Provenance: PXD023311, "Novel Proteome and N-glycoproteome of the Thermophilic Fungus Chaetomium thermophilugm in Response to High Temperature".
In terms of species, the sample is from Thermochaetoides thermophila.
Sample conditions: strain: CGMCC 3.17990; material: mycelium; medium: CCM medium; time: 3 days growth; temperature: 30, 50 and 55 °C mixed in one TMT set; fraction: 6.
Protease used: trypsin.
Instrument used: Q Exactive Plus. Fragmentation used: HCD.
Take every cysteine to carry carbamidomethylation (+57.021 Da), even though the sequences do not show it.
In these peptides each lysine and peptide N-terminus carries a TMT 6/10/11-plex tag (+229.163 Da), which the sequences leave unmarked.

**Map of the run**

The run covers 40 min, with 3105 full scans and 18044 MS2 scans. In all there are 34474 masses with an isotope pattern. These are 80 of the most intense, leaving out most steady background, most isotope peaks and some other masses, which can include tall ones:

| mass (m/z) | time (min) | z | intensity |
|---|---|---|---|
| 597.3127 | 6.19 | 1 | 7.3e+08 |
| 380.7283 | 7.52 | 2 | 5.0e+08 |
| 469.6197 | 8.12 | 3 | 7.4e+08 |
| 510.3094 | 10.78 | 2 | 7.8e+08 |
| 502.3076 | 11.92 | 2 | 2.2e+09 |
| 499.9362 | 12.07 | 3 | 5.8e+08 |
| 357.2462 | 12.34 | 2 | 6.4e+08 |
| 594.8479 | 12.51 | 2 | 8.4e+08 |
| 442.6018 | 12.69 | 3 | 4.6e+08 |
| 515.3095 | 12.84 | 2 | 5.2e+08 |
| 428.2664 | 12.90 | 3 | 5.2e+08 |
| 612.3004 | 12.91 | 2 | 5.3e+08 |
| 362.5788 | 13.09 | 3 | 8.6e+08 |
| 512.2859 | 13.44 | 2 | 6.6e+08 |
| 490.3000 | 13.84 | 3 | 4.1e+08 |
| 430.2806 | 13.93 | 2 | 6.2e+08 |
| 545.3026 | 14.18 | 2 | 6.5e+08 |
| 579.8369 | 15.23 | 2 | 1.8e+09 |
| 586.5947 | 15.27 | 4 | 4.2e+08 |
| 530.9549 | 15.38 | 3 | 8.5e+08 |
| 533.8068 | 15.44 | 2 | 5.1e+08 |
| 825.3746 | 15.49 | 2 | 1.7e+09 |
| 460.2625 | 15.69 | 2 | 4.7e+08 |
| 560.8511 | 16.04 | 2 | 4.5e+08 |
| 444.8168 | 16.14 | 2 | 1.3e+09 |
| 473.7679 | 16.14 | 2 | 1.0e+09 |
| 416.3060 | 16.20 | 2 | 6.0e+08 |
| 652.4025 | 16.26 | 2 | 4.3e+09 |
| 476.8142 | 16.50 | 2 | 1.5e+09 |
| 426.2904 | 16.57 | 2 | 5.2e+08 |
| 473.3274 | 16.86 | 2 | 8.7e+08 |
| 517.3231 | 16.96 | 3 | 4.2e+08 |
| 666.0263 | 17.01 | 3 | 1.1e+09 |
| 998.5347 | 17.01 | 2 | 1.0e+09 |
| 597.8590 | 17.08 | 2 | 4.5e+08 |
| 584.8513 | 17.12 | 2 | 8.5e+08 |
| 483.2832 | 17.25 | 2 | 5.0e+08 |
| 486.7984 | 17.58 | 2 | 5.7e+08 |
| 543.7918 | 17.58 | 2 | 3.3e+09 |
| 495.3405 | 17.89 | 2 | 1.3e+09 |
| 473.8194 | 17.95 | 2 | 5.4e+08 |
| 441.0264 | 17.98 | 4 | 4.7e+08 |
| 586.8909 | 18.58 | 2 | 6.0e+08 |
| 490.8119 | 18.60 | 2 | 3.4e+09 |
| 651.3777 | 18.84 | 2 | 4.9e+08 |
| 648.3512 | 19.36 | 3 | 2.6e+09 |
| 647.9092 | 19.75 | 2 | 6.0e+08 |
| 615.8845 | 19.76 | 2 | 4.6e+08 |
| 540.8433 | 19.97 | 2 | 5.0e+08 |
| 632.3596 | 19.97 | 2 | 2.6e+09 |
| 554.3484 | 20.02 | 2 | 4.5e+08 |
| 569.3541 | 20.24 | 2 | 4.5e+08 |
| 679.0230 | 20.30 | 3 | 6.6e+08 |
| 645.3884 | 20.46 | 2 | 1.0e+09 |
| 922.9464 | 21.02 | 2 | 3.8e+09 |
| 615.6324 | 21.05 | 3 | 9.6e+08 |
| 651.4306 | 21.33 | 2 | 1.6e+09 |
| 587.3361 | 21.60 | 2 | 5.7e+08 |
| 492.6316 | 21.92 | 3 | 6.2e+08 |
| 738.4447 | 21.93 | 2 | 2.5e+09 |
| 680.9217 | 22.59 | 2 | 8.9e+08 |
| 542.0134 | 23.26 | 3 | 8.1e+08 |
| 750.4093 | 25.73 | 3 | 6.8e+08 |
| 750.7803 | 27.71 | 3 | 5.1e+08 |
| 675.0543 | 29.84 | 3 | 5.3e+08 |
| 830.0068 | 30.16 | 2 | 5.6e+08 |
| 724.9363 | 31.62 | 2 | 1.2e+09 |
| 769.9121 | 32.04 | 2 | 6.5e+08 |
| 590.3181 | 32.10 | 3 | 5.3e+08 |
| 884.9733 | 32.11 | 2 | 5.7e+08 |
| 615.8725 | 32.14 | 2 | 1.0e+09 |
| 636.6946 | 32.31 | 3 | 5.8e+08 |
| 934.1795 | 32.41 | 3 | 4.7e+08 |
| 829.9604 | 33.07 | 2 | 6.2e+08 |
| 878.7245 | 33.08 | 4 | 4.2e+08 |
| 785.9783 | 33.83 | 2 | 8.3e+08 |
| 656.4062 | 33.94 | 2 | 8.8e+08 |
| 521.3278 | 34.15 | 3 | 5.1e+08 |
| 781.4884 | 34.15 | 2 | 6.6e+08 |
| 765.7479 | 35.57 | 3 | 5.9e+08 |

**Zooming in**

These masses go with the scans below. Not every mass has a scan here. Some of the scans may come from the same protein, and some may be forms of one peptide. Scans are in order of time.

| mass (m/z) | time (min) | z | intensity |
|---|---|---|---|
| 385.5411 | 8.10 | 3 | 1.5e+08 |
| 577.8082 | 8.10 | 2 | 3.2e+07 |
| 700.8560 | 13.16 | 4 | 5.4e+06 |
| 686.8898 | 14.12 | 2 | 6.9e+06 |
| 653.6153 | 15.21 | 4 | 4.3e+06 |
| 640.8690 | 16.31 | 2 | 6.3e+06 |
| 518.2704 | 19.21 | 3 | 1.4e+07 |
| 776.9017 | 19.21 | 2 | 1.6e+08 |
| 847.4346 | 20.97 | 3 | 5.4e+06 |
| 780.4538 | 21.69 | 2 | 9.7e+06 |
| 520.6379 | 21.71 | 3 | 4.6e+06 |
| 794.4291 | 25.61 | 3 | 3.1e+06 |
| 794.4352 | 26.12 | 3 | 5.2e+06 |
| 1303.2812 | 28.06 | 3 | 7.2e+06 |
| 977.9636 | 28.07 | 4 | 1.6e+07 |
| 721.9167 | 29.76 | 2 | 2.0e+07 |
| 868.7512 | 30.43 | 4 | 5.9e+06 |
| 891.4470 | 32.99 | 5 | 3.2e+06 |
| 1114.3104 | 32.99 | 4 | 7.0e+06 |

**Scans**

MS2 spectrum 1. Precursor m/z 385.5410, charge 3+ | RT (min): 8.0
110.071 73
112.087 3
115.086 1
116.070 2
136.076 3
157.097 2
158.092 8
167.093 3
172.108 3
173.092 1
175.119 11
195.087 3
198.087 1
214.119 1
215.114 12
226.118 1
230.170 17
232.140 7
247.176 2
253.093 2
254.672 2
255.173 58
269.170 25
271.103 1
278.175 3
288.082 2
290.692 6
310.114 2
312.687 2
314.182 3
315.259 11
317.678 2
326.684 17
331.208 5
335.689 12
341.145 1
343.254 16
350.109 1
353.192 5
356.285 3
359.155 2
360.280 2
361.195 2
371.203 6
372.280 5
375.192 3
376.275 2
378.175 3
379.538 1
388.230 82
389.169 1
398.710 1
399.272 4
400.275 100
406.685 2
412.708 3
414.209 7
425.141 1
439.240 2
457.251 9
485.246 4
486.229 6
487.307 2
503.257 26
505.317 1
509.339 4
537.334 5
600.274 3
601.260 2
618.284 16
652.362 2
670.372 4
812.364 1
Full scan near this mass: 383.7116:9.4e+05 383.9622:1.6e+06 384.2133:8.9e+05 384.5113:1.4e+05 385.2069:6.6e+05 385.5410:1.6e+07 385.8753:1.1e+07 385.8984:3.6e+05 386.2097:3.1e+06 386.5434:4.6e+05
Potential peptides:
1. IGHDN[Deamidated]GVGR, firm, 99%
Source protein: Argininosuccinate synthase (CTHT_0016030, G0S254, Chaetomium thermophilum)
Interpreted peaks:
110.071 → H immonium
112.087 → R-NH3 immonium
157.097 → internal-GV
158.092 → y1-NH3
167.093 → internal-GH-CO
175.119 → y1
195.087 → internal-GH
214.119 → internal-GVG
215.114 → y2-NH3
230.170 → cleaved tag
232.140 → y2
253.093 → internal-HD
269.170 → b3²⁺
288.082 → internal-DN[Deamidated]G
310.114 → internal-GHD
314.182 → y3-NH3
315.259 → a1
317.678 → b4-H2O²⁺
326.684 → b4²⁺
331.208 → y3
343.254 → b1
371.203 → y4-NH3
372.280 → a2
375.192 → b5-H2O²⁺
378.175 → y7²⁺
379.538 → prec-H2O³⁺
388.230 → y4
400.275 → b2
406.685 → y8²⁺
412.708 → b6²⁺
425.141 → internal-GHDN[Deamidated]
486.229 → y5-NH3
503.257 → y5
509.339 → a3
537.334 → b3
600.274 → y6-H2O
601.260 → y6-NH3
618.284 → y6
652.362 → b4
812.364 → y8

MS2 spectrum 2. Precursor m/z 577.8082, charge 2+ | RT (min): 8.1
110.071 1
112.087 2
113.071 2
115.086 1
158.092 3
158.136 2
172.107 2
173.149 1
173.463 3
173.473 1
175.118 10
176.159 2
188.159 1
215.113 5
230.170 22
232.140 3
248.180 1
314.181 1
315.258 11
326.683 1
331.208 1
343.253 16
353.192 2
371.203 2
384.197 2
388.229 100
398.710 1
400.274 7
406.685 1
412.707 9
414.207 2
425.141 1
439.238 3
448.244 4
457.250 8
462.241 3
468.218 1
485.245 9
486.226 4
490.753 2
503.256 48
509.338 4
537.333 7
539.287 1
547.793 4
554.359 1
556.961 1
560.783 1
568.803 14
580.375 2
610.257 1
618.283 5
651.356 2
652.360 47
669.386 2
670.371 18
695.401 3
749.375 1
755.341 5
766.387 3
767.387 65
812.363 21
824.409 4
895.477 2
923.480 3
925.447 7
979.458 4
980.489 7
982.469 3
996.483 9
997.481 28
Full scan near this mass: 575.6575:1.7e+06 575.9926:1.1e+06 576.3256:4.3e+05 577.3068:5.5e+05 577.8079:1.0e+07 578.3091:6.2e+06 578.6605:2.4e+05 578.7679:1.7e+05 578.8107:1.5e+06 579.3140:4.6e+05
Same neutral mass as scan 1, at another charge and at about the same time. Shared peaks include that scan's y1, y2, y3, y4, y5, y6, y8 and y8²⁺.
Potential peptides:
1. IGHDN[Deamidated]GVGR, firm, 99%
Source protein: Argininosuccinate synthase (CTHT_0016030, G0S254, Chaetomium thermophilum)
Interpreted peaks:
110.071 → H immonium
112.087 → R-NH3 immonium
158.092 → y1-NH3
175.118 → y1
215.113 → y2-NH3
230.170 → cleaved tag
232.140 → y2
314.181 → y3-NH3
315.258 → a1
326.683 → b4²⁺
331.208 → y3
343.253 → b1
371.203 → y4-NH3
384.197 → b5²⁺
388.229 → y4
400.274 → b2
406.685 → y8²⁺
412.707 → b6²⁺
425.141 → internal-GHDN[Deamidated]
462.241 → b7²⁺
486.226 → y5-NH3
490.753 → b8²⁺
503.256 → y5
509.338 → a3
537.333 → b3
568.803 → prec-H2O²⁺
618.283 → y6
652.360 → b4
749.375 → b5-H2O
755.341 → y7
767.387 → b5
812.363 → y8
824.409 → b6
895.477 → a7
923.480 → b7
980.489 → b8

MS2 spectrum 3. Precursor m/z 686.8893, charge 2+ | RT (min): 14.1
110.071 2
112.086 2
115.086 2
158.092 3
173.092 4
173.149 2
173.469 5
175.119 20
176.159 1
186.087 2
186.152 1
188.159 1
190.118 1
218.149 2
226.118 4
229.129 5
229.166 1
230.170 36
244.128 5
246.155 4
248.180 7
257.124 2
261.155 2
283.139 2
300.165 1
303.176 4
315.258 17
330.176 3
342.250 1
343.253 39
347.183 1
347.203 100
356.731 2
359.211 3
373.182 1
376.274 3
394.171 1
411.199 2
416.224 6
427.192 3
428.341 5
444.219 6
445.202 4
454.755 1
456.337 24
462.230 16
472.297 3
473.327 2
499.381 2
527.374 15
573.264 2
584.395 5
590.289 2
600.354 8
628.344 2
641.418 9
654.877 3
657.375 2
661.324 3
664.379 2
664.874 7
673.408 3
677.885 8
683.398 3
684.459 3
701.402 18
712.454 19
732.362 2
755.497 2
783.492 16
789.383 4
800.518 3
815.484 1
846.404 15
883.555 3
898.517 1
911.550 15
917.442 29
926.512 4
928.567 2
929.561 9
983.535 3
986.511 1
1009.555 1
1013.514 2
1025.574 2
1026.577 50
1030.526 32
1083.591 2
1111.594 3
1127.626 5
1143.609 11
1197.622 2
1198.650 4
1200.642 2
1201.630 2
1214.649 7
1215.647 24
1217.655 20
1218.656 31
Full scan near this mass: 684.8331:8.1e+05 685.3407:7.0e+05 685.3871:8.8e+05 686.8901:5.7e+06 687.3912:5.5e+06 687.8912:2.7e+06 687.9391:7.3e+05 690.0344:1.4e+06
Potential peptides:
1. LIAGGAAQN[Deamidated]TAR, firm, 99%
Source protein: Adenosine kinase (CTHT_0023100, G0S4P9, Chaetomium thermophilum)
Interpreted peaks:
112.086 → R-NH3 immonium
158.092 → y1-NH3
173.092 → internal-TA
175.119 → y1
186.087 → internal-AGG
229.129 → y2-NH3
230.170 → cleaved tag
246.155 → y2
257.124 → internal-AGGA
315.258 → a1
330.176 → y3-NH3
343.253 → b1
347.203 → y3
428.341 → a2
444.219 → y4-H2O
445.202 → y4-NH3
456.337 → b2
462.230 → y4
499.381 → a3
527.374 → b3
573.264 → y5-NH3
584.395 → b4
590.289 → y5
641.418 → b5
661.324 → y6
677.885 → prec-H2O²⁺
684.459 → a6
712.454 → b6
732.362 → y7
755.497 → a7
783.492 → b7
789.383 → y8
846.404 → y9
883.555 → a8
911.550 → b8
917.442 → y10
1009.555 → b9-NH3
1026.577 → b9
1030.526 → y11
1127.626 → b10
1198.650 → b11

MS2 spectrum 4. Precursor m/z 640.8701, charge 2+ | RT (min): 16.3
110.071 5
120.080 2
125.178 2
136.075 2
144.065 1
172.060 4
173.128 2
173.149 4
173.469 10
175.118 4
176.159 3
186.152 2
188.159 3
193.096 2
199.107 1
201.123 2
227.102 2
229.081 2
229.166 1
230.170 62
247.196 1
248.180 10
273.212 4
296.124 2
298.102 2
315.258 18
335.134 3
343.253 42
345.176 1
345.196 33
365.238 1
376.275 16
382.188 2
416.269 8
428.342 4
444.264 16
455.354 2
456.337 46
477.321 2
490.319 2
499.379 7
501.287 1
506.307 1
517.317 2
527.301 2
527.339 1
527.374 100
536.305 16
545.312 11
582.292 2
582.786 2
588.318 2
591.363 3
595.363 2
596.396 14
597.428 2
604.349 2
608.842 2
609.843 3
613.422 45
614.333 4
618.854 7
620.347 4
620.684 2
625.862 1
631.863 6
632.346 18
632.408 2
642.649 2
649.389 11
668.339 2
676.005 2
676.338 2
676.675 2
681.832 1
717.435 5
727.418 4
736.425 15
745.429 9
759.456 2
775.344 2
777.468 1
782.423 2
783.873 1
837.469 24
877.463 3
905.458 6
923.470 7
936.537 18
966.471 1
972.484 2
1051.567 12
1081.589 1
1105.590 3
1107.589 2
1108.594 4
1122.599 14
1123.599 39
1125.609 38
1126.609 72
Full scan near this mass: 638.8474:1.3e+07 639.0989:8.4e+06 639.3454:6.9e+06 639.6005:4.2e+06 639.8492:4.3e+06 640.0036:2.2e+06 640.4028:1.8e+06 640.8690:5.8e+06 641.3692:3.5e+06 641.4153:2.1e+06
Potential peptides:
1. DVTSLCK, good, 90%
Source protein: Large ribosomal subunit protein bL32m (CTHT_0001710, G0RZ50, Chaetomium thermophilum)
Interpreted peaks:
230.170 → cleaved tag
345.196 → b1
376.275 → y1
416.269 → a2
444.264 → b2
517.317 → a3
527.301 → b3-H2O
536.305 → y2
545.312 → b3
604.349 → a4
614.333 → b4-H2O
631.863 → prec-H2O²⁺
632.346 → b4
649.389 → y3
717.435 → a5
727.418 → b5-H2O
736.425 → y4
745.429 → b5
837.469 → y5
877.463 → a6
905.458 → b6
936.537 → y6

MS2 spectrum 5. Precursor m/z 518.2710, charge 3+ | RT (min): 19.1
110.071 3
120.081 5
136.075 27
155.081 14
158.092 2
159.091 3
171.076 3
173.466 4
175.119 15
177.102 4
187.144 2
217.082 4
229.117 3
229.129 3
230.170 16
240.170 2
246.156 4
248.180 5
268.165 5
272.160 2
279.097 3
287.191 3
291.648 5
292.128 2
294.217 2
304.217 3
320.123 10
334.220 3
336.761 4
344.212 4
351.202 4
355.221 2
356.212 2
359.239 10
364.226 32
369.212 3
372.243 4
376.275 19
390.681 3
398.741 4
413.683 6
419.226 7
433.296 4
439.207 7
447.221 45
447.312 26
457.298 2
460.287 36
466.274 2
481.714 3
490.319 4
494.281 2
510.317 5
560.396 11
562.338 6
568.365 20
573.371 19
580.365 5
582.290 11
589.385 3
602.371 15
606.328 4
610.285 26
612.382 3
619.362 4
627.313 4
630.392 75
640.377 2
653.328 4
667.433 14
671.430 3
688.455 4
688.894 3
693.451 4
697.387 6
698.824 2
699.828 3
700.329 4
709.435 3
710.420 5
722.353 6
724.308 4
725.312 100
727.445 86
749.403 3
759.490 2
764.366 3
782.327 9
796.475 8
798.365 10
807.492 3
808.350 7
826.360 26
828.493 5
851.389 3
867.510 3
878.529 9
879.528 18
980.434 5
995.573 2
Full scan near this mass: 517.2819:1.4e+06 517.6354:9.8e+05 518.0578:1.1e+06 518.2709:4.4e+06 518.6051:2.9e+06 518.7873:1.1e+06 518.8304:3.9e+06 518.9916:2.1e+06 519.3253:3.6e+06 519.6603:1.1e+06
Potential peptides:
1. GCYDTPGLTIAR, firm, 99%
Source protein: Argininosuccinate synthase (CTHT_0016030, G0S254, Chaetomium thermophilum)
Interpreted peaks:
136.075 → Y immonium
155.081 → internal-PG
158.092 → y1-NH3
175.119 → y1
217.082 → internal-DT
229.129 → y2-NH3
230.170 → cleaved tag
246.156 → y2
268.165 → internal-PGL
272.160 → internal-GLT
279.097 → internal-YD
287.191 → b1
355.221 → y7-H2O²⁺
359.239 → y3
364.226 → y7²⁺
369.212 → internal-TPGL
419.226 → a2
447.221 → b2
460.287 → y4
573.371 → y5
582.290 → a3
610.285 → b3
612.382 → y6-H2O
630.392 → y6
709.435 → y7-H2O
710.420 → y7-NH3
725.312 → b4
727.445 → y7
798.365 → a5
808.350 → b5-H2O
826.360 → b5
828.493 → y8
980.434 → b7
Another precursor seems to contribute: AAPVVEAQIAK/3 at m/z 518.99, with b2 372.243, y1 376.275, y2 447.312, y3 560.396, b4 568.365, b5 667.433, y4 688.455, y5 759.490, b6 796.475, b7 867.510, b8 995.573

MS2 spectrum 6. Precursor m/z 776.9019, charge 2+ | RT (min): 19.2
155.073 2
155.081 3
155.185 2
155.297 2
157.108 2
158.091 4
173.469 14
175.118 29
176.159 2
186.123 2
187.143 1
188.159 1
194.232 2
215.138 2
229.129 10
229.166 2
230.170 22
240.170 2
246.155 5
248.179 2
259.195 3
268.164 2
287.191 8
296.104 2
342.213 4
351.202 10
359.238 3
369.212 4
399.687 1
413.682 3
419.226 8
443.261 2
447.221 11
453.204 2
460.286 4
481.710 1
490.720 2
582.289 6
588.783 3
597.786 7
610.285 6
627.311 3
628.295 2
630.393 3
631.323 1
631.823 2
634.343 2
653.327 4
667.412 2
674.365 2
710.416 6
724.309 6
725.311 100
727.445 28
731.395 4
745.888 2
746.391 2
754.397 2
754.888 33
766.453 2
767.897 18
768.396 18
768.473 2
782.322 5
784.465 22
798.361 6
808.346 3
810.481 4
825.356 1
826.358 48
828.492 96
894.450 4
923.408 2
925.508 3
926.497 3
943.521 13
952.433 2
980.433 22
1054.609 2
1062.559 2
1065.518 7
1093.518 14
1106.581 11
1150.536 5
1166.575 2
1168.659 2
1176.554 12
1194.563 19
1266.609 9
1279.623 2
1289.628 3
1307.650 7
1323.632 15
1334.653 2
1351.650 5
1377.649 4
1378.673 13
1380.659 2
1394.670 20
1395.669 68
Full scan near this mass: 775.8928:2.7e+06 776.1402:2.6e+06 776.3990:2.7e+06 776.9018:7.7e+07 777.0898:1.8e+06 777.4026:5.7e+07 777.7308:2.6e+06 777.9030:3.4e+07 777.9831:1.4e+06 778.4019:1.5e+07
Same neutral mass as scan 5, at another charge and at about the same time. Recurring here: that scan's b7, y1, y2, y3, y4, y6, y7 and y8.
Potential peptides:
1. GCYDTPGLTIAR, firm, 99%
Source protein: Argininosuccinate synthase (CTHT_0016030, G0S254, Chaetomium thermophilum)
Interpreted peaks:
155.081 → internal-PG
157.108 → y1-H2O
158.091 → y1-NH3
175.118 → y1
187.143 → internal-LT-CO
215.138 → internal-LT
229.129 → y2-NH3
230.170 → cleaved tag
246.155 → y2
259.195 → a1
268.164 → internal-PGL
287.191 → b1
342.213 → y3-NH3
359.238 → y3
369.212 → internal-TPGL
419.226 → a2
443.261 → y4-NH3
447.221 → b2
460.286 → y4
582.289 → a3
610.285 → b3
630.393 → y6
710.416 → y7-NH3
725.311 → b4
727.445 → y7
767.897 → prec-H2O²⁺
768.396 → prec-H2O²⁺ isotope
798.361 → a5
808.346 → b5-H2O
810.481 → y8-H2O
826.358 → b5
828.492 → y8
923.408 → b6
925.508 → y9-H2O
926.497 → y9-NH3
943.521 → y9
952.433 → a7
980.433 → b7
1065.518 → a8
1093.518 → b8
1106.581 → y10
1166.575 → a9
1176.554 → b9-H2O
1194.563 → b9
1266.609 → y11
1289.628 → b10-H2O
1307.650 → b10
1378.673 → b11

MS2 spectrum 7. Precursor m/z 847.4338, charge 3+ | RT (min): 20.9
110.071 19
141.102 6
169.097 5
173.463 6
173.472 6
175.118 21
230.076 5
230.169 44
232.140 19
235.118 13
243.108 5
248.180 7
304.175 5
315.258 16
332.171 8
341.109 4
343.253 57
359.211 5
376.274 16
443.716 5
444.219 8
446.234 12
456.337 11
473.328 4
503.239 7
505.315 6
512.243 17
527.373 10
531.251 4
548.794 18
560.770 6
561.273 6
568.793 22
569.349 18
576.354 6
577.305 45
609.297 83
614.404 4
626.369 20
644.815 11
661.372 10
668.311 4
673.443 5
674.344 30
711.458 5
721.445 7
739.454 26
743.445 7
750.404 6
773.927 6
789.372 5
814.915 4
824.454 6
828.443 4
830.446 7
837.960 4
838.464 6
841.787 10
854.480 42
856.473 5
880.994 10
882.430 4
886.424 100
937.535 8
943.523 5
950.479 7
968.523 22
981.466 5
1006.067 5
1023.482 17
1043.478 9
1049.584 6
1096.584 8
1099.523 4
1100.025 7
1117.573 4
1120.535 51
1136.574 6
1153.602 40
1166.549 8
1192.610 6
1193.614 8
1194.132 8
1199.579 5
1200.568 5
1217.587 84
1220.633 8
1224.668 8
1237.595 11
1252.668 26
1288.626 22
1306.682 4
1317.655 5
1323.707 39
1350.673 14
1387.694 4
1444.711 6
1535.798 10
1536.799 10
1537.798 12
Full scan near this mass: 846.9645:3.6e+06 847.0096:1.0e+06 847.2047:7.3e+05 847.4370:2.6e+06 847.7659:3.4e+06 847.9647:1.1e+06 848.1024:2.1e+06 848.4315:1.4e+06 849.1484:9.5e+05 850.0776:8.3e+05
Potential peptides:
1. LPEGLDNQGVAPPHPDVEGVDR, firm, 99%
Source protein: Dolichyl-phosphate-mannose--protein mannosyltransferase (CTHT_0011540, G0S0X1, Chaetomium thermophilum)
Interpreted peaks:
110.071 → H immonium
141.102 → internal-AP-CO
169.097 → internal-AP
175.118 → y1
230.076 → internal-DN
230.169 → cleaved tag
235.118 → internal-PH
243.108 → internal-NQ
315.258 → a1
332.171 → internal-PPH
343.253 → b1
443.716 → y8²⁺
446.234 → y4
503.239 → y9-H2O²⁺
512.243 → y9²⁺
560.770 → y10²⁺
561.273 → y10²⁺ isotope
569.349 → b3
609.297 → y11²⁺
626.369 → b4
644.815 → y12²⁺
674.344 → y6
711.458 → a5
721.445 → b5-H2O
739.454 → b5
789.372 → y7
854.480 → b6
886.424 → y8
968.523 → b7
1023.482 → y9
1096.584 → b8
1099.523 → y21²⁺
1100.025 → y21²⁺ isotope
1117.573 → b20-NH3²⁺
1120.535 → y10
1136.574 → b9-NH3
1153.602 → b9
1199.579 → y11-H2O
1200.568 → y11-NH3
1217.587 → y11
1224.668 → a10
1252.668 → b10
1288.626 → y12
1306.682 → b11-NH3
1323.707 → b11
1387.694 → y13
1444.711 → y14

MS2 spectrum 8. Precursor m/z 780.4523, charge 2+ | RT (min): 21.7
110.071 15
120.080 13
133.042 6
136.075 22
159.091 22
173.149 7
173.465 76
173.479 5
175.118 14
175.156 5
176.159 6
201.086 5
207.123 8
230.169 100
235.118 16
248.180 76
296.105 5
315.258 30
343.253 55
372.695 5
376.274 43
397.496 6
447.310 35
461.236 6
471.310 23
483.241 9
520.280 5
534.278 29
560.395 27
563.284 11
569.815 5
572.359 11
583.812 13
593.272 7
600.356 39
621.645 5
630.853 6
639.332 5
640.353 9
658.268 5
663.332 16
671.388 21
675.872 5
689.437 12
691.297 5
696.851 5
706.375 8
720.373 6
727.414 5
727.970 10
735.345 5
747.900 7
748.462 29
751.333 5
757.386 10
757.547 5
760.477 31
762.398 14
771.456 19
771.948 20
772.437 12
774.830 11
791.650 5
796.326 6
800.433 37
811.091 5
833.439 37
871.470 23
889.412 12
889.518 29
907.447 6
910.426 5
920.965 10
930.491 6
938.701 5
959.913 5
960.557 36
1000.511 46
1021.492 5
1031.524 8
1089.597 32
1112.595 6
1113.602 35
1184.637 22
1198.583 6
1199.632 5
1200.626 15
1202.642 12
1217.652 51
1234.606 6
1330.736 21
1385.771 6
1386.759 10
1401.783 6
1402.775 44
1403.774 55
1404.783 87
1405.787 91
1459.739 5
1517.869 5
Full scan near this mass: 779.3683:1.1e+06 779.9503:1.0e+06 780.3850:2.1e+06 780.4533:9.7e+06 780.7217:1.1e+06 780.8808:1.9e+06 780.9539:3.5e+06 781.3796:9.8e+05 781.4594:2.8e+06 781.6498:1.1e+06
Potential peptides:
1. IQEAEAEIAK, firm, 99%
Source protein: Structural maintenance of chromosomes protein (CTHT_0026200, G0S6B9, Chaetomium thermophilum)
Interpreted peaks:
230.169 → cleaved tag
315.258 → a1
343.253 → b1
376.274 → y1
447.310 → y2
471.310 → b2
560.395 → y3
572.359 → a3
600.356 → b3
671.388 → b4
689.437 → y4
760.477 → y5
771.456 → prec-H2O²⁺
771.948 → prec-NH3²⁺
772.437 → a5
800.433 → b5
871.470 → b6
889.518 → y6
960.557 → y7
1000.511 → b7
1089.597 → y8
1113.602 → b8
1184.637 → b9
1199.632 → y9-H2O
1200.626 → y9-NH3
1217.652 → y9

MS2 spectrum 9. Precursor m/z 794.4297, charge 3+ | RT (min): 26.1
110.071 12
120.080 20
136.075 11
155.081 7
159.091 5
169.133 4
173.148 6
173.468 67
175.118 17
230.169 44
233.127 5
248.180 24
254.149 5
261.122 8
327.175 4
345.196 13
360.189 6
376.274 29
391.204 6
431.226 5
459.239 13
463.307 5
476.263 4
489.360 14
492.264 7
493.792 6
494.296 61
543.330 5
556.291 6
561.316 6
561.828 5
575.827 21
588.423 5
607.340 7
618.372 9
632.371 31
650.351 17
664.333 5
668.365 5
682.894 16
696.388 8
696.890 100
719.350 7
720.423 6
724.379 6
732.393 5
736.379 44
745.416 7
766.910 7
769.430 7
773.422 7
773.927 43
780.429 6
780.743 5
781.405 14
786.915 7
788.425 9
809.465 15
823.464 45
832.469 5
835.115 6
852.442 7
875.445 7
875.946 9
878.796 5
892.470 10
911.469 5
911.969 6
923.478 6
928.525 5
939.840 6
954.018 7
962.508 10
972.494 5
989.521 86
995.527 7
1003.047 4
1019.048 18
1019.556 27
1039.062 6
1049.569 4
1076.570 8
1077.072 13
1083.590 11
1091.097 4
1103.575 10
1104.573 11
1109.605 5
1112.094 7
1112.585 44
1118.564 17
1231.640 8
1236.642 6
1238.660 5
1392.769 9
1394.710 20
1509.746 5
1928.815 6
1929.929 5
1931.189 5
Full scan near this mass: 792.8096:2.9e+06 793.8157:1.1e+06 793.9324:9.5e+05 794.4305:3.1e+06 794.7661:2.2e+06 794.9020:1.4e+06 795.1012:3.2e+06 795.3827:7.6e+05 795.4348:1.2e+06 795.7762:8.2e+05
Potential peptides:
1. DIGKDYLEPGVPYVAMR, good, 90%
Source protein: Dolichyl-phosphate-mannose--protein mannosyltransferase (CTHT_0011540, G0S0X1, Chaetomium thermophilum)
Interpreted peaks:
136.075 → Y immonium
155.081 → internal-PG
175.118 → y1
230.169 → cleaved tag
233.127 → internal-PY-CO
254.149 → internal-PGV
261.122 → internal-PY
345.196 → b1
360.189 → internal-VPY
431.226 → internal-PYVA
459.239 → y4-NH3
476.263 → y4
494.296 → b5²⁺
575.827 → b6²⁺
632.371 → b7²⁺
696.890 → b8²⁺
719.350 → y6-NH3
736.379 → y6
745.416 → b9²⁺
773.927 → b10²⁺
788.425 → prec-H2O³⁺
823.464 → b11²⁺
875.445 → y8-NH3
892.470 → y8
962.508 → y15²⁺
972.494 → y9-NH3
989.521 → y9
1003.047 → b14²⁺
1019.048 → y16²⁺
1019.556 → y16²⁺ isotope
1118.564 → y10
1231.640 → y11
1392.769 → b8
1394.710 → y12
1509.746 → y13

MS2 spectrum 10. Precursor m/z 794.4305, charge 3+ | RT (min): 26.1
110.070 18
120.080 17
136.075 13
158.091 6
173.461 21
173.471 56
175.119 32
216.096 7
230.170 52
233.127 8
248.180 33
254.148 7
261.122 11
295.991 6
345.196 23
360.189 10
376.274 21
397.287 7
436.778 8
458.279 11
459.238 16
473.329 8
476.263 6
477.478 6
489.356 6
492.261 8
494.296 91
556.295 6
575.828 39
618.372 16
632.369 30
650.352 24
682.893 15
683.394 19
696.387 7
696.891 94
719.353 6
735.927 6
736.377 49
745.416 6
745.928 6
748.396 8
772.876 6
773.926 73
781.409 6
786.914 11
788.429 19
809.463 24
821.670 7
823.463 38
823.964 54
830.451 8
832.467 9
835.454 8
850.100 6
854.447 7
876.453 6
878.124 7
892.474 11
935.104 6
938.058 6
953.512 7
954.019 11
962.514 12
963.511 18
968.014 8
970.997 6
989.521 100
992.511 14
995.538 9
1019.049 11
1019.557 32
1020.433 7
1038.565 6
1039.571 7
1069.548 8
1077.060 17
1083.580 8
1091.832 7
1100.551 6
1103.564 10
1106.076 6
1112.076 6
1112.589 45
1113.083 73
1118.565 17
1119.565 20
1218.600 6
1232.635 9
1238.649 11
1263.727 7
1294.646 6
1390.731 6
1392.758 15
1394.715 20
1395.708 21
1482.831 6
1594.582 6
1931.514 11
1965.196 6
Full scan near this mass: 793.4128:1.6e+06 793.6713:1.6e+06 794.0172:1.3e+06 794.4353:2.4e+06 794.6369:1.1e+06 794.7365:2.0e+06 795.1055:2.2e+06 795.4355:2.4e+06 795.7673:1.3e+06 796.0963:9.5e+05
Same precursor as scan 9 and at about the same time. Recurring here: scan 9's y4, y6, y8, y9, y10, y12, y15²⁺ and y16²⁺.
Potential peptides:
1. DIGKDYLEPGVPYVAMR, good, 90%
Source protein: Dolichyl-phosphate-mannose--protein mannosyltransferase (CTHT_0011540, G0S0X1, Chaetomium thermophilum)
Interpreted peaks:
136.075 → Y immonium
158.091 → y1-NH3
175.119 → y1
230.170 → cleaved tag
233.127 → internal-PY-CO
254.148 → internal-PGV
261.122 → internal-PY
345.196 → b1
360.189 → internal-VPY
436.778 → b4²⁺
458.279 → b2
459.238 → y4-NH3
476.263 → y4
494.296 → b5²⁺
575.828 → b6²⁺
632.369 → b7²⁺
696.891 → b8²⁺
719.353 → y6-NH3
736.377 → y6
745.416 → b9²⁺
773.926 → b10²⁺
788.429 → prec-H2O³⁺
823.463 → b11²⁺
823.964 → b11²⁺ isotope
835.454 → y7
892.474 → y8
953.512 → b13²⁺
954.019 → b13²⁺ isotope
962.514 → y15²⁺
989.521 → y9
1019.049 → y16²⁺
1038.565 → b15²⁺
1100.551 → y10-H2O
1118.565 → y10
1119.565 → y10 isotope
1263.727 → b7
1392.758 → b8
1394.715 → y12
1395.708 → y12 isotope

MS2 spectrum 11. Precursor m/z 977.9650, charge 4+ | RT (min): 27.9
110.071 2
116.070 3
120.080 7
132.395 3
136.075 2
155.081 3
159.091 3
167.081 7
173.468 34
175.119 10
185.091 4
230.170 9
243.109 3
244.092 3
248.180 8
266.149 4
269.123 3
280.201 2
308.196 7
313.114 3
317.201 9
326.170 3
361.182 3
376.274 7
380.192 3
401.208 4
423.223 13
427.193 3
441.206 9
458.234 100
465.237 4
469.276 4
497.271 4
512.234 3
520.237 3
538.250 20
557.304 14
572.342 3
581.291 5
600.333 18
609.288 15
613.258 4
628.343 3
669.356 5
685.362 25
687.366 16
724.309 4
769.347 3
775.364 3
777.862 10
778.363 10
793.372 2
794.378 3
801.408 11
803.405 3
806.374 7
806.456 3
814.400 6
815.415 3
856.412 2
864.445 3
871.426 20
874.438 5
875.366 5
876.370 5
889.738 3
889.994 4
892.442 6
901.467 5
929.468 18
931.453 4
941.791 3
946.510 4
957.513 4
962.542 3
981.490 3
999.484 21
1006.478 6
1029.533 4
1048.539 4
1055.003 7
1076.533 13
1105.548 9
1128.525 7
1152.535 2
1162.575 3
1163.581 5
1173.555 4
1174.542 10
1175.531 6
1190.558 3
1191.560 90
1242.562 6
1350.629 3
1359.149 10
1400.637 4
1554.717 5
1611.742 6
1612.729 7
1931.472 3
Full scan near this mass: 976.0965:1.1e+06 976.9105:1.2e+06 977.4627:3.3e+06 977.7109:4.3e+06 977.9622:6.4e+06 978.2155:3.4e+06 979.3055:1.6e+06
Potential peptides:
1. SPWSNQFDPPLDDAPSVGGVGPGGTNEGAGEGAVPGER selected as M+2, firm, 99%
Source protein: F-actin-capping protein subunit beta (CTHT_0053450, G0SDY5, Chaetomium thermophilum)
Interpreted peaks:
120.080 → F immonium
155.081 → internal-GP
159.091 → W immonium
167.081 → internal-PS-H2O
175.119 → y1
185.091 → internal-PS
230.170 → cleaved tag
243.109 → internal-NQ
244.092 → internal-NE
269.123 → internal-GPGG
308.196 → internal-PPL
317.201 → b1
326.170 → internal-PLD
361.182 → y3
423.223 → internal-DPPL
427.193 → internal-PGGTN
441.206 → y4-NH3
458.234 → y4
497.271 → internal-PSVGGV
512.234 → internal-PLDDA
538.250 → internal-PPLDD
557.304 → y5
572.342 → a3
600.333 → b3
609.288 → internal-PPLDDA
628.343 → y6
669.356 → b4-H2O
685.362 → y7
687.366 → b4
769.347 → y17-NH3²⁺
777.862 → y17²⁺
778.363 → y17²⁺ isotope
801.408 → b5
806.374 → y18²⁺
814.400 → y8
871.426 → y9
901.467 → a6
929.468 → b6
999.484 → y11
1048.539 → a7
1076.533 → b7
1128.525 → y12
1173.555 → b8-H2O
1174.542 → b8-NH3
1191.560 → b8
1242.562 → y13
1400.637 → y15
1554.717 → y17
1611.742 → y18

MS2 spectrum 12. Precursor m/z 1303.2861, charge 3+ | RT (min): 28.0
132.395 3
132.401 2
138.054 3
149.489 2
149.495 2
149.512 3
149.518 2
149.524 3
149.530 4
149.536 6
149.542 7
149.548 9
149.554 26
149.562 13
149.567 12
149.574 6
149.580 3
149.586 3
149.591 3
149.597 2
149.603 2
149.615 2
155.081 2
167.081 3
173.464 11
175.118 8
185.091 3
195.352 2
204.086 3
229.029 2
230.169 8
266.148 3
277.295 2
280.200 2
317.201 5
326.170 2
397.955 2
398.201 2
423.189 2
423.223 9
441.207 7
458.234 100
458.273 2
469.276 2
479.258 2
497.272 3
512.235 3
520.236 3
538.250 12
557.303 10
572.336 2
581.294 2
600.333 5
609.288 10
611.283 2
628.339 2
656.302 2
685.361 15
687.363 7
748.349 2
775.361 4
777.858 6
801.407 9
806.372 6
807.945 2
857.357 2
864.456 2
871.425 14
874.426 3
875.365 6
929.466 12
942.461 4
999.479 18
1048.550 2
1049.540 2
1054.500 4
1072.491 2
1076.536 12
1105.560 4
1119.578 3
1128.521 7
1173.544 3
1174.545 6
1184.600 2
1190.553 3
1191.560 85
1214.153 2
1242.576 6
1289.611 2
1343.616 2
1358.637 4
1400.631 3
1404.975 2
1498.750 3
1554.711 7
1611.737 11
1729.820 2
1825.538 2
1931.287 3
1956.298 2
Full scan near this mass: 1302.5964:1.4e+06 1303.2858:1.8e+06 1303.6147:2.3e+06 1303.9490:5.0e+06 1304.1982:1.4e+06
Potential peptides:
1. SPWSNQFDPPLDDAPSVGGVGPGGTNEGAGEGAVPGER selected as M+1, firm, 99%
Source protein: F-actin-capping protein subunit beta (CTHT_0053450, G0SDY5, Chaetomium thermophilum)
Interpreted peaks:
155.081 → internal-GP
167.081 → internal-PS-H2O
175.118 → y1
185.091 → internal-PS
230.169 → cleaved tag
317.201 → b1
326.170 → internal-PLD
398.201 → internal-PSVGG
423.223 → internal-DPPL
441.207 → y4-NH3
458.234 → y4
497.272 → internal-PSVGGV
512.235 → internal-PLDDA
538.250 → internal-PPLDD
557.303 → y5
572.336 → a3
600.333 → b3
609.288 → internal-PPLDDA
628.339 → y6
685.361 → y7
687.363 → b4
777.858 → y17²⁺
801.407 → b5
806.372 → y18²⁺
871.425 → y9
929.466 → b6
942.461 → y10
999.479 → y11
1054.500 → y24²⁺
1076.536 → b7
1128.521 → y12
1173.544 → b8-H2O
1174.545 → b8-H2O isotope
1191.560 → b8
1242.576 → y13
1343.616 → y14
1358.637 → y30²⁺
1400.631 → y15
1498.750 → b11
1554.711 → y17
1611.737 → y18

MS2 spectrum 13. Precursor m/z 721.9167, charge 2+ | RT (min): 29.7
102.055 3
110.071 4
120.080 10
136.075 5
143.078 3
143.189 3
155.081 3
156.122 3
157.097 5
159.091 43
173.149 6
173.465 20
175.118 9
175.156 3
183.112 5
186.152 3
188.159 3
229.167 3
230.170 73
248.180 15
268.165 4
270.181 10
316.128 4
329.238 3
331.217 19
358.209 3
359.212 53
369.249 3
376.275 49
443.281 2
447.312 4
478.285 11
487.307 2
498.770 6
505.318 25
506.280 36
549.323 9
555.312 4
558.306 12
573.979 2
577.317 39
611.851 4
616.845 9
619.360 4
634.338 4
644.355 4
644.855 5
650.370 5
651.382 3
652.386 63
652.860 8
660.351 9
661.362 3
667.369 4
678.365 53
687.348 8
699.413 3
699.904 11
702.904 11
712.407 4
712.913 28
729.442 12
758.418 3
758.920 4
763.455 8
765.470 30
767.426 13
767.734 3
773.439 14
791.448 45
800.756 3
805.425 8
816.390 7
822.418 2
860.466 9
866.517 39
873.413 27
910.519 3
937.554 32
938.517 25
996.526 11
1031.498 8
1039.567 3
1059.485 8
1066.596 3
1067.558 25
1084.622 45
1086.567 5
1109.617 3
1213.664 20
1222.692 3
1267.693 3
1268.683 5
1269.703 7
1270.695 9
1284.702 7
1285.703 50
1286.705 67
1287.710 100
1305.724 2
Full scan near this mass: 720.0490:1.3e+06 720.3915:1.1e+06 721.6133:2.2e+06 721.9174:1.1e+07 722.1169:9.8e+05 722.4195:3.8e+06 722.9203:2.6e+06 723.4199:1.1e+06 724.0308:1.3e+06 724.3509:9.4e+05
Potential peptides:
1. EFATIFEK, firm, 99%
Source protein: Structural maintenance of chromosomes protein (CTHT_0026200, G0S6B9, Chaetomium thermophilum)
Interpreted peaks:
102.055 → E immonium
120.080 → F immonium
230.170 → cleaved tag
331.217 → a1
359.212 → b1
376.275 → y1
478.285 → a2
487.307 → y2-H2O
505.318 → y2
506.280 → b2
549.323 → a3
577.317 → b3
650.370 → a4
652.386 → y3
660.351 → b4-H2O
678.365 → b4
712.913 → prec-H2O²⁺
763.455 → a5
765.470 → y4
773.439 → b5-H2O
791.448 → b5
866.517 → y5
910.519 → a6
937.554 → y6
938.517 → b6
1039.567 → a7
1067.558 → b7
1084.622 → y7

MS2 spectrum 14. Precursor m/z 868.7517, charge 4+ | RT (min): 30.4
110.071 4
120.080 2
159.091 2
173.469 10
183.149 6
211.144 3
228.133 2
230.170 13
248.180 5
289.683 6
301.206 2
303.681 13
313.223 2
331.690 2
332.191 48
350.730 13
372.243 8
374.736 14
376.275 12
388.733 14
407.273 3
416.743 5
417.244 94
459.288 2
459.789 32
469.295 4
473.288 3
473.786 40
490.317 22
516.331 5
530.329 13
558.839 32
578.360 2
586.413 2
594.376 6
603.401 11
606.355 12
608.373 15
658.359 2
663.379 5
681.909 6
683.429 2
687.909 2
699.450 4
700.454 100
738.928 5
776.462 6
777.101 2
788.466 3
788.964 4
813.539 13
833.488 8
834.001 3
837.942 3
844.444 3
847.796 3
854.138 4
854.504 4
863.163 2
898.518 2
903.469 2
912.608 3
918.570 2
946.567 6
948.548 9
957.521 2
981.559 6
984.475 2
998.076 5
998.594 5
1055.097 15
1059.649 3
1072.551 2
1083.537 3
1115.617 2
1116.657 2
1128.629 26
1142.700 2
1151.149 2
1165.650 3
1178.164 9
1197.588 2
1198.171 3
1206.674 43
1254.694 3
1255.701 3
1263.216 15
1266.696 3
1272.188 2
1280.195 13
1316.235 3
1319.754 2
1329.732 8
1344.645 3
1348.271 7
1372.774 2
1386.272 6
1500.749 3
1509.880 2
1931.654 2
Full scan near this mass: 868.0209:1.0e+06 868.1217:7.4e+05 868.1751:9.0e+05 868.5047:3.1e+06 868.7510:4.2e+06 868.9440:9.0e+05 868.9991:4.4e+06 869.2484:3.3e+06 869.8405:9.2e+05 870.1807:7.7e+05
Potential peptides: unassigned

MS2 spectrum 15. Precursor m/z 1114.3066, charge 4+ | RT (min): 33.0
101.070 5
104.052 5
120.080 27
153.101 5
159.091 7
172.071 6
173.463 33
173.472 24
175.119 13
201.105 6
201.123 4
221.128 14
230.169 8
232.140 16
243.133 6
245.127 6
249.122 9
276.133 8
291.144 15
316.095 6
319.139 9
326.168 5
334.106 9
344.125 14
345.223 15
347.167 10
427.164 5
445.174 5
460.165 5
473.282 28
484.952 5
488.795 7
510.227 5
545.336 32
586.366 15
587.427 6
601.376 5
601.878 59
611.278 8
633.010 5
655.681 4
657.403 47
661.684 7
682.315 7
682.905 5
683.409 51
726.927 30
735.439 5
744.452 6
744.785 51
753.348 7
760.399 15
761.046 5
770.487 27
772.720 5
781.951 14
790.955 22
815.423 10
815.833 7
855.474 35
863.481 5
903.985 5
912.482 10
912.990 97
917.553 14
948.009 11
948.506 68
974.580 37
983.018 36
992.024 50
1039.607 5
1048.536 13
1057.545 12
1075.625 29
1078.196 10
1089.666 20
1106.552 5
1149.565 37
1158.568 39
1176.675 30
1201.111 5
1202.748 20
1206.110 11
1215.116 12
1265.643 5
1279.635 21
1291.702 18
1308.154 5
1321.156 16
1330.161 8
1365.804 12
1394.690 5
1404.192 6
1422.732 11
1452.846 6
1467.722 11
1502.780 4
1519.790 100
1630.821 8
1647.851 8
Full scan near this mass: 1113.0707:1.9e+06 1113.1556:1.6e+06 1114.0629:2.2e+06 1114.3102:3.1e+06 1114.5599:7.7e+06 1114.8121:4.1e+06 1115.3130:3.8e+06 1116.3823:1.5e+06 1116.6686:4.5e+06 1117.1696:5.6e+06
Potential peptides:
1. KSNTSILYSQEDASMDSLETFQPMDTTGFIAIQGIR selected as M+1, good, 85%
2. KSNTSILYSQEDASMDSLETFQ[Deamidated]PMDTTGFIAIQGIR, speculative, 15%
Deamidation and a 13C precursor both add about 1 Da.
Source protein: Argininosuccinate synthase (CTHT_0016030, G0S254, Chaetomium thermophilum)
Interpreted peaks for the leading candidate:
101.070 → Q immonium
104.052 → M immonium
120.080 → F immonium
175.119 → y1
201.123 → internal-SI
221.128 → internal-TF-CO
230.169 → cleaved tag
243.133 → internal-LE
249.122 → internal-TF
276.133 → internal-FQ
316.095 → internal-SMD-H2O
334.106 → internal-SMD
344.125 → internal-PMD
345.223 → y3
445.174 → internal-PMDT
460.165 → internal-SQED
473.282 → y4
488.795 → b5²⁺
545.336 → b6²⁺
586.366 → y5
587.427 → b1
601.878 → b7²⁺
657.403 → y6
683.409 → b8²⁺
726.927 → b9²⁺
760.399 → y14²⁺
770.487 → y7
781.951 → b10-H2O²⁺
790.955 → b10²⁺
815.423 → y15-H2O²⁺
855.474 → b11²⁺
903.985 → b12-H2O²⁺
912.990 → b12²⁺
917.553 → y8
948.506 → b13²⁺
974.580 → y9
983.018 → b14-H2O²⁺
992.024 → b14²⁺
1048.536 → b15-H2O²⁺
1057.545 → b15²⁺
1075.625 → y10
1089.666 → b6
1106.552 → b16-NH3²⁺
1149.565 → b17-H2O²⁺
1158.568 → b17²⁺
1176.675 → y11
1202.748 → b7
1206.110 → b18-H2O²⁺
1215.116 → b18²⁺
1279.635 → b19²⁺
1291.702 → y12
1321.156 → b20-H2O²⁺
1330.161 → b20²⁺
1365.804 → b8
1394.690 → b21-H2O²⁺
1422.732 → y13
1452.846 → b9
1467.722 → b22²⁺
1519.790 → y14
1630.821 → y15-NH3
1647.851 → y15

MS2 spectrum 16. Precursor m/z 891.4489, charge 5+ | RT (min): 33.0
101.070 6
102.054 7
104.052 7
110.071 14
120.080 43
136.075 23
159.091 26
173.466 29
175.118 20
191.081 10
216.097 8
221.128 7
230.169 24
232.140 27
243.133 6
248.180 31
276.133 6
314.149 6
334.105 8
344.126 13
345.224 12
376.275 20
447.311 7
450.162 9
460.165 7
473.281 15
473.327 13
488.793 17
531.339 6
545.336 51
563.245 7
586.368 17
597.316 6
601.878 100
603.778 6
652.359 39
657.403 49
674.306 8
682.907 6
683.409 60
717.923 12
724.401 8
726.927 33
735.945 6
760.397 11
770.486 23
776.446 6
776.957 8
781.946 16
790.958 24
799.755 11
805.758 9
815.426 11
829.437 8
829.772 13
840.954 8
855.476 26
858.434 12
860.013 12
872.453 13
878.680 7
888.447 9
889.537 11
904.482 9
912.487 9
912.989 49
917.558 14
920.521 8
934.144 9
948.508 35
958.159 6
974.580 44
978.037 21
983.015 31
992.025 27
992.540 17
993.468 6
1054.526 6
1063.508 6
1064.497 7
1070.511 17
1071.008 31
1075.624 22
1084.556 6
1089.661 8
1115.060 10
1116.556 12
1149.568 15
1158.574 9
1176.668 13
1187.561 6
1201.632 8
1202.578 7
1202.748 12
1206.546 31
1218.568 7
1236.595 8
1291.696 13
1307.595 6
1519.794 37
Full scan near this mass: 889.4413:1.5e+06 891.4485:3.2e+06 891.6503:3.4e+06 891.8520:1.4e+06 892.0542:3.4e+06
Potential peptides:
1. KSNTSILYSQEDASMDSLETFQPMDTTGFIAIQGIR, firm, 99%
Source protein: Argininosuccinate synthase (CTHT_0016030, G0S254, Chaetomium thermophilum)
Interpreted peaks:
101.070 → Q immonium
102.054 → E immonium
104.052 → M immonium
120.080 → F immonium
136.075 → Y immonium
175.118 → y1
216.097 → internal-NT
230.169 → cleaved tag
243.133 → internal-LE
276.133 → internal-FQ
334.105 → internal-SMD
344.126 → internal-PMD
345.224 → y3
460.165 → internal-SQED
473.281 → y4
488.793 → b5²⁺
545.336 → b6²⁺
586.368 → y5
601.878 → b7²⁺
657.403 → y6
683.409 → b8²⁺
717.923 → b9-H2O²⁺
726.927 → b9²⁺
760.397 → y14²⁺
770.486 → y7
781.946 → b10-H2O²⁺
790.958 → b10²⁺
815.426 → y15-H2O²⁺
855.476 → b11²⁺
904.482 → b12-NH3²⁺
912.989 → b12²⁺
917.558 → y8
948.508 → b13²⁺
974.580 → y9
983.015 → b14-H2O²⁺
992.025 → b14²⁺
1075.624 → y10
1089.661 → b6
1115.060 → b16²⁺
1149.568 → b17-H2O²⁺
1158.574 → b17²⁺
1176.668 → y11
1202.748 → b7
1291.696 → y12
1519.794 → y14

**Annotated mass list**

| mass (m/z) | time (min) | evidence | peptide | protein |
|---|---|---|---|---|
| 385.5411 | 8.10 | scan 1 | IGHDN[Deamidated]GVGR | Argininosuccinate synthase (G0S254) |
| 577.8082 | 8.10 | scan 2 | IGHDN[Deamidated]GVGR | Argininosuccinate synthase (G0S254) |
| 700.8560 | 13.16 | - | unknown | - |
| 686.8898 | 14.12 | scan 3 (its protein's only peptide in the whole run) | LIAGGAAQN[Deamidated]TAR | Adenosine kinase (G0S4P9) (rests on one peptide) |
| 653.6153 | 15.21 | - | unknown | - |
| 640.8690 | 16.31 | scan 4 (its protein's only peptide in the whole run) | DVTSLCK | Large ribosomal subunit protein bL32m (G0RZ50) (rests on one peptide) |
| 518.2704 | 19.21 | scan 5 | GCYDTPGLTIAR | Argininosuccinate synthase (G0S254) |
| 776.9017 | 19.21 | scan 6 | GCYDTPGLTIAR | Argininosuccinate synthase (G0S254) |
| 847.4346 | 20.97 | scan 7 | LPEGLDNQGVAPPHPDVEGVDR | Dolichyl-phosphate-mannose--protein mannosyltransferase (G0S0X1) |
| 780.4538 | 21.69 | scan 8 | IQEAEAEIAK | Structural maintenance of chromosomes protein (G0S6B9) |
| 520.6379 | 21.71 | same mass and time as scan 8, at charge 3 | IQEAEAEIAK | Structural maintenance of chromosomes protein (G0S6B9) |
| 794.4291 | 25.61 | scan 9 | DIGKDYLEPGVPYVAMR | Dolichyl-phosphate-mannose--protein mannosyltransferase (G0S0X1) |
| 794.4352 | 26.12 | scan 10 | DIGKDYLEPGVPYVAMR | Dolichyl-phosphate-mannose--protein mannosyltransferase (G0S0X1) |
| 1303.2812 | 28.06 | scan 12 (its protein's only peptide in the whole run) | SPWSNQFDPPLDDAPSVGGVGPGGTNEGAGEGAVPGER selected as M+1 | F-actin-capping protein subunit beta (G0SDY5) (rests on one peptide) |
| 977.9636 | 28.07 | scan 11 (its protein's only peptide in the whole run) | SPWSNQFDPPLDDAPSVGGVGPGGTNEGAGEGAVPGER selected as M+2 | F-actin-capping protein subunit beta (G0SDY5) (rests on one peptide) |
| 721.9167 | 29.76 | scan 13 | EFATIFEK | Structural maintenance of chromosomes protein (G0S6B9) |
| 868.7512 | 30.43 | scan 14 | unknown | - |
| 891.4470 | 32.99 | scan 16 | KSNTSILYSQEDASMDSLETFQPMDTTGFIAIQGIR | Argininosuccinate synthase (G0S254) |
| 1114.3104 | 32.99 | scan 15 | KSNTSILYSQEDASMDSLETFQPMDTTGFIAIQGIR selected as M+1 | Argininosuccinate synthase (G0S254) |

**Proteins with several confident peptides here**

- Scans 1, 2, 5, 6, 15 and 16: 3 peptides of Argininosuccinate synthase (CTHT_0016030, G0S254, Chaetomium thermophilum). These scans cover residues 280-288, 303-314 and 388-423 of its 981 residues.
- Scans 7, 9 and 10: 2 peptides of Dolichyl-phosphate-mannose--protein mannosyltransferase (CTHT_0011540, G0S0X1, Chaetomium thermophilum). These scans cover residues 129-145 and 888-909 of its 959 residues.
- Scans 8 and 13: 2 peptides of Structural maintenance of chromosomes protein (CTHT_0026200, G0S6B9, Chaetomium thermophilum). These scans cover residues 337-346 and 1030-1037 of its 1207 residues.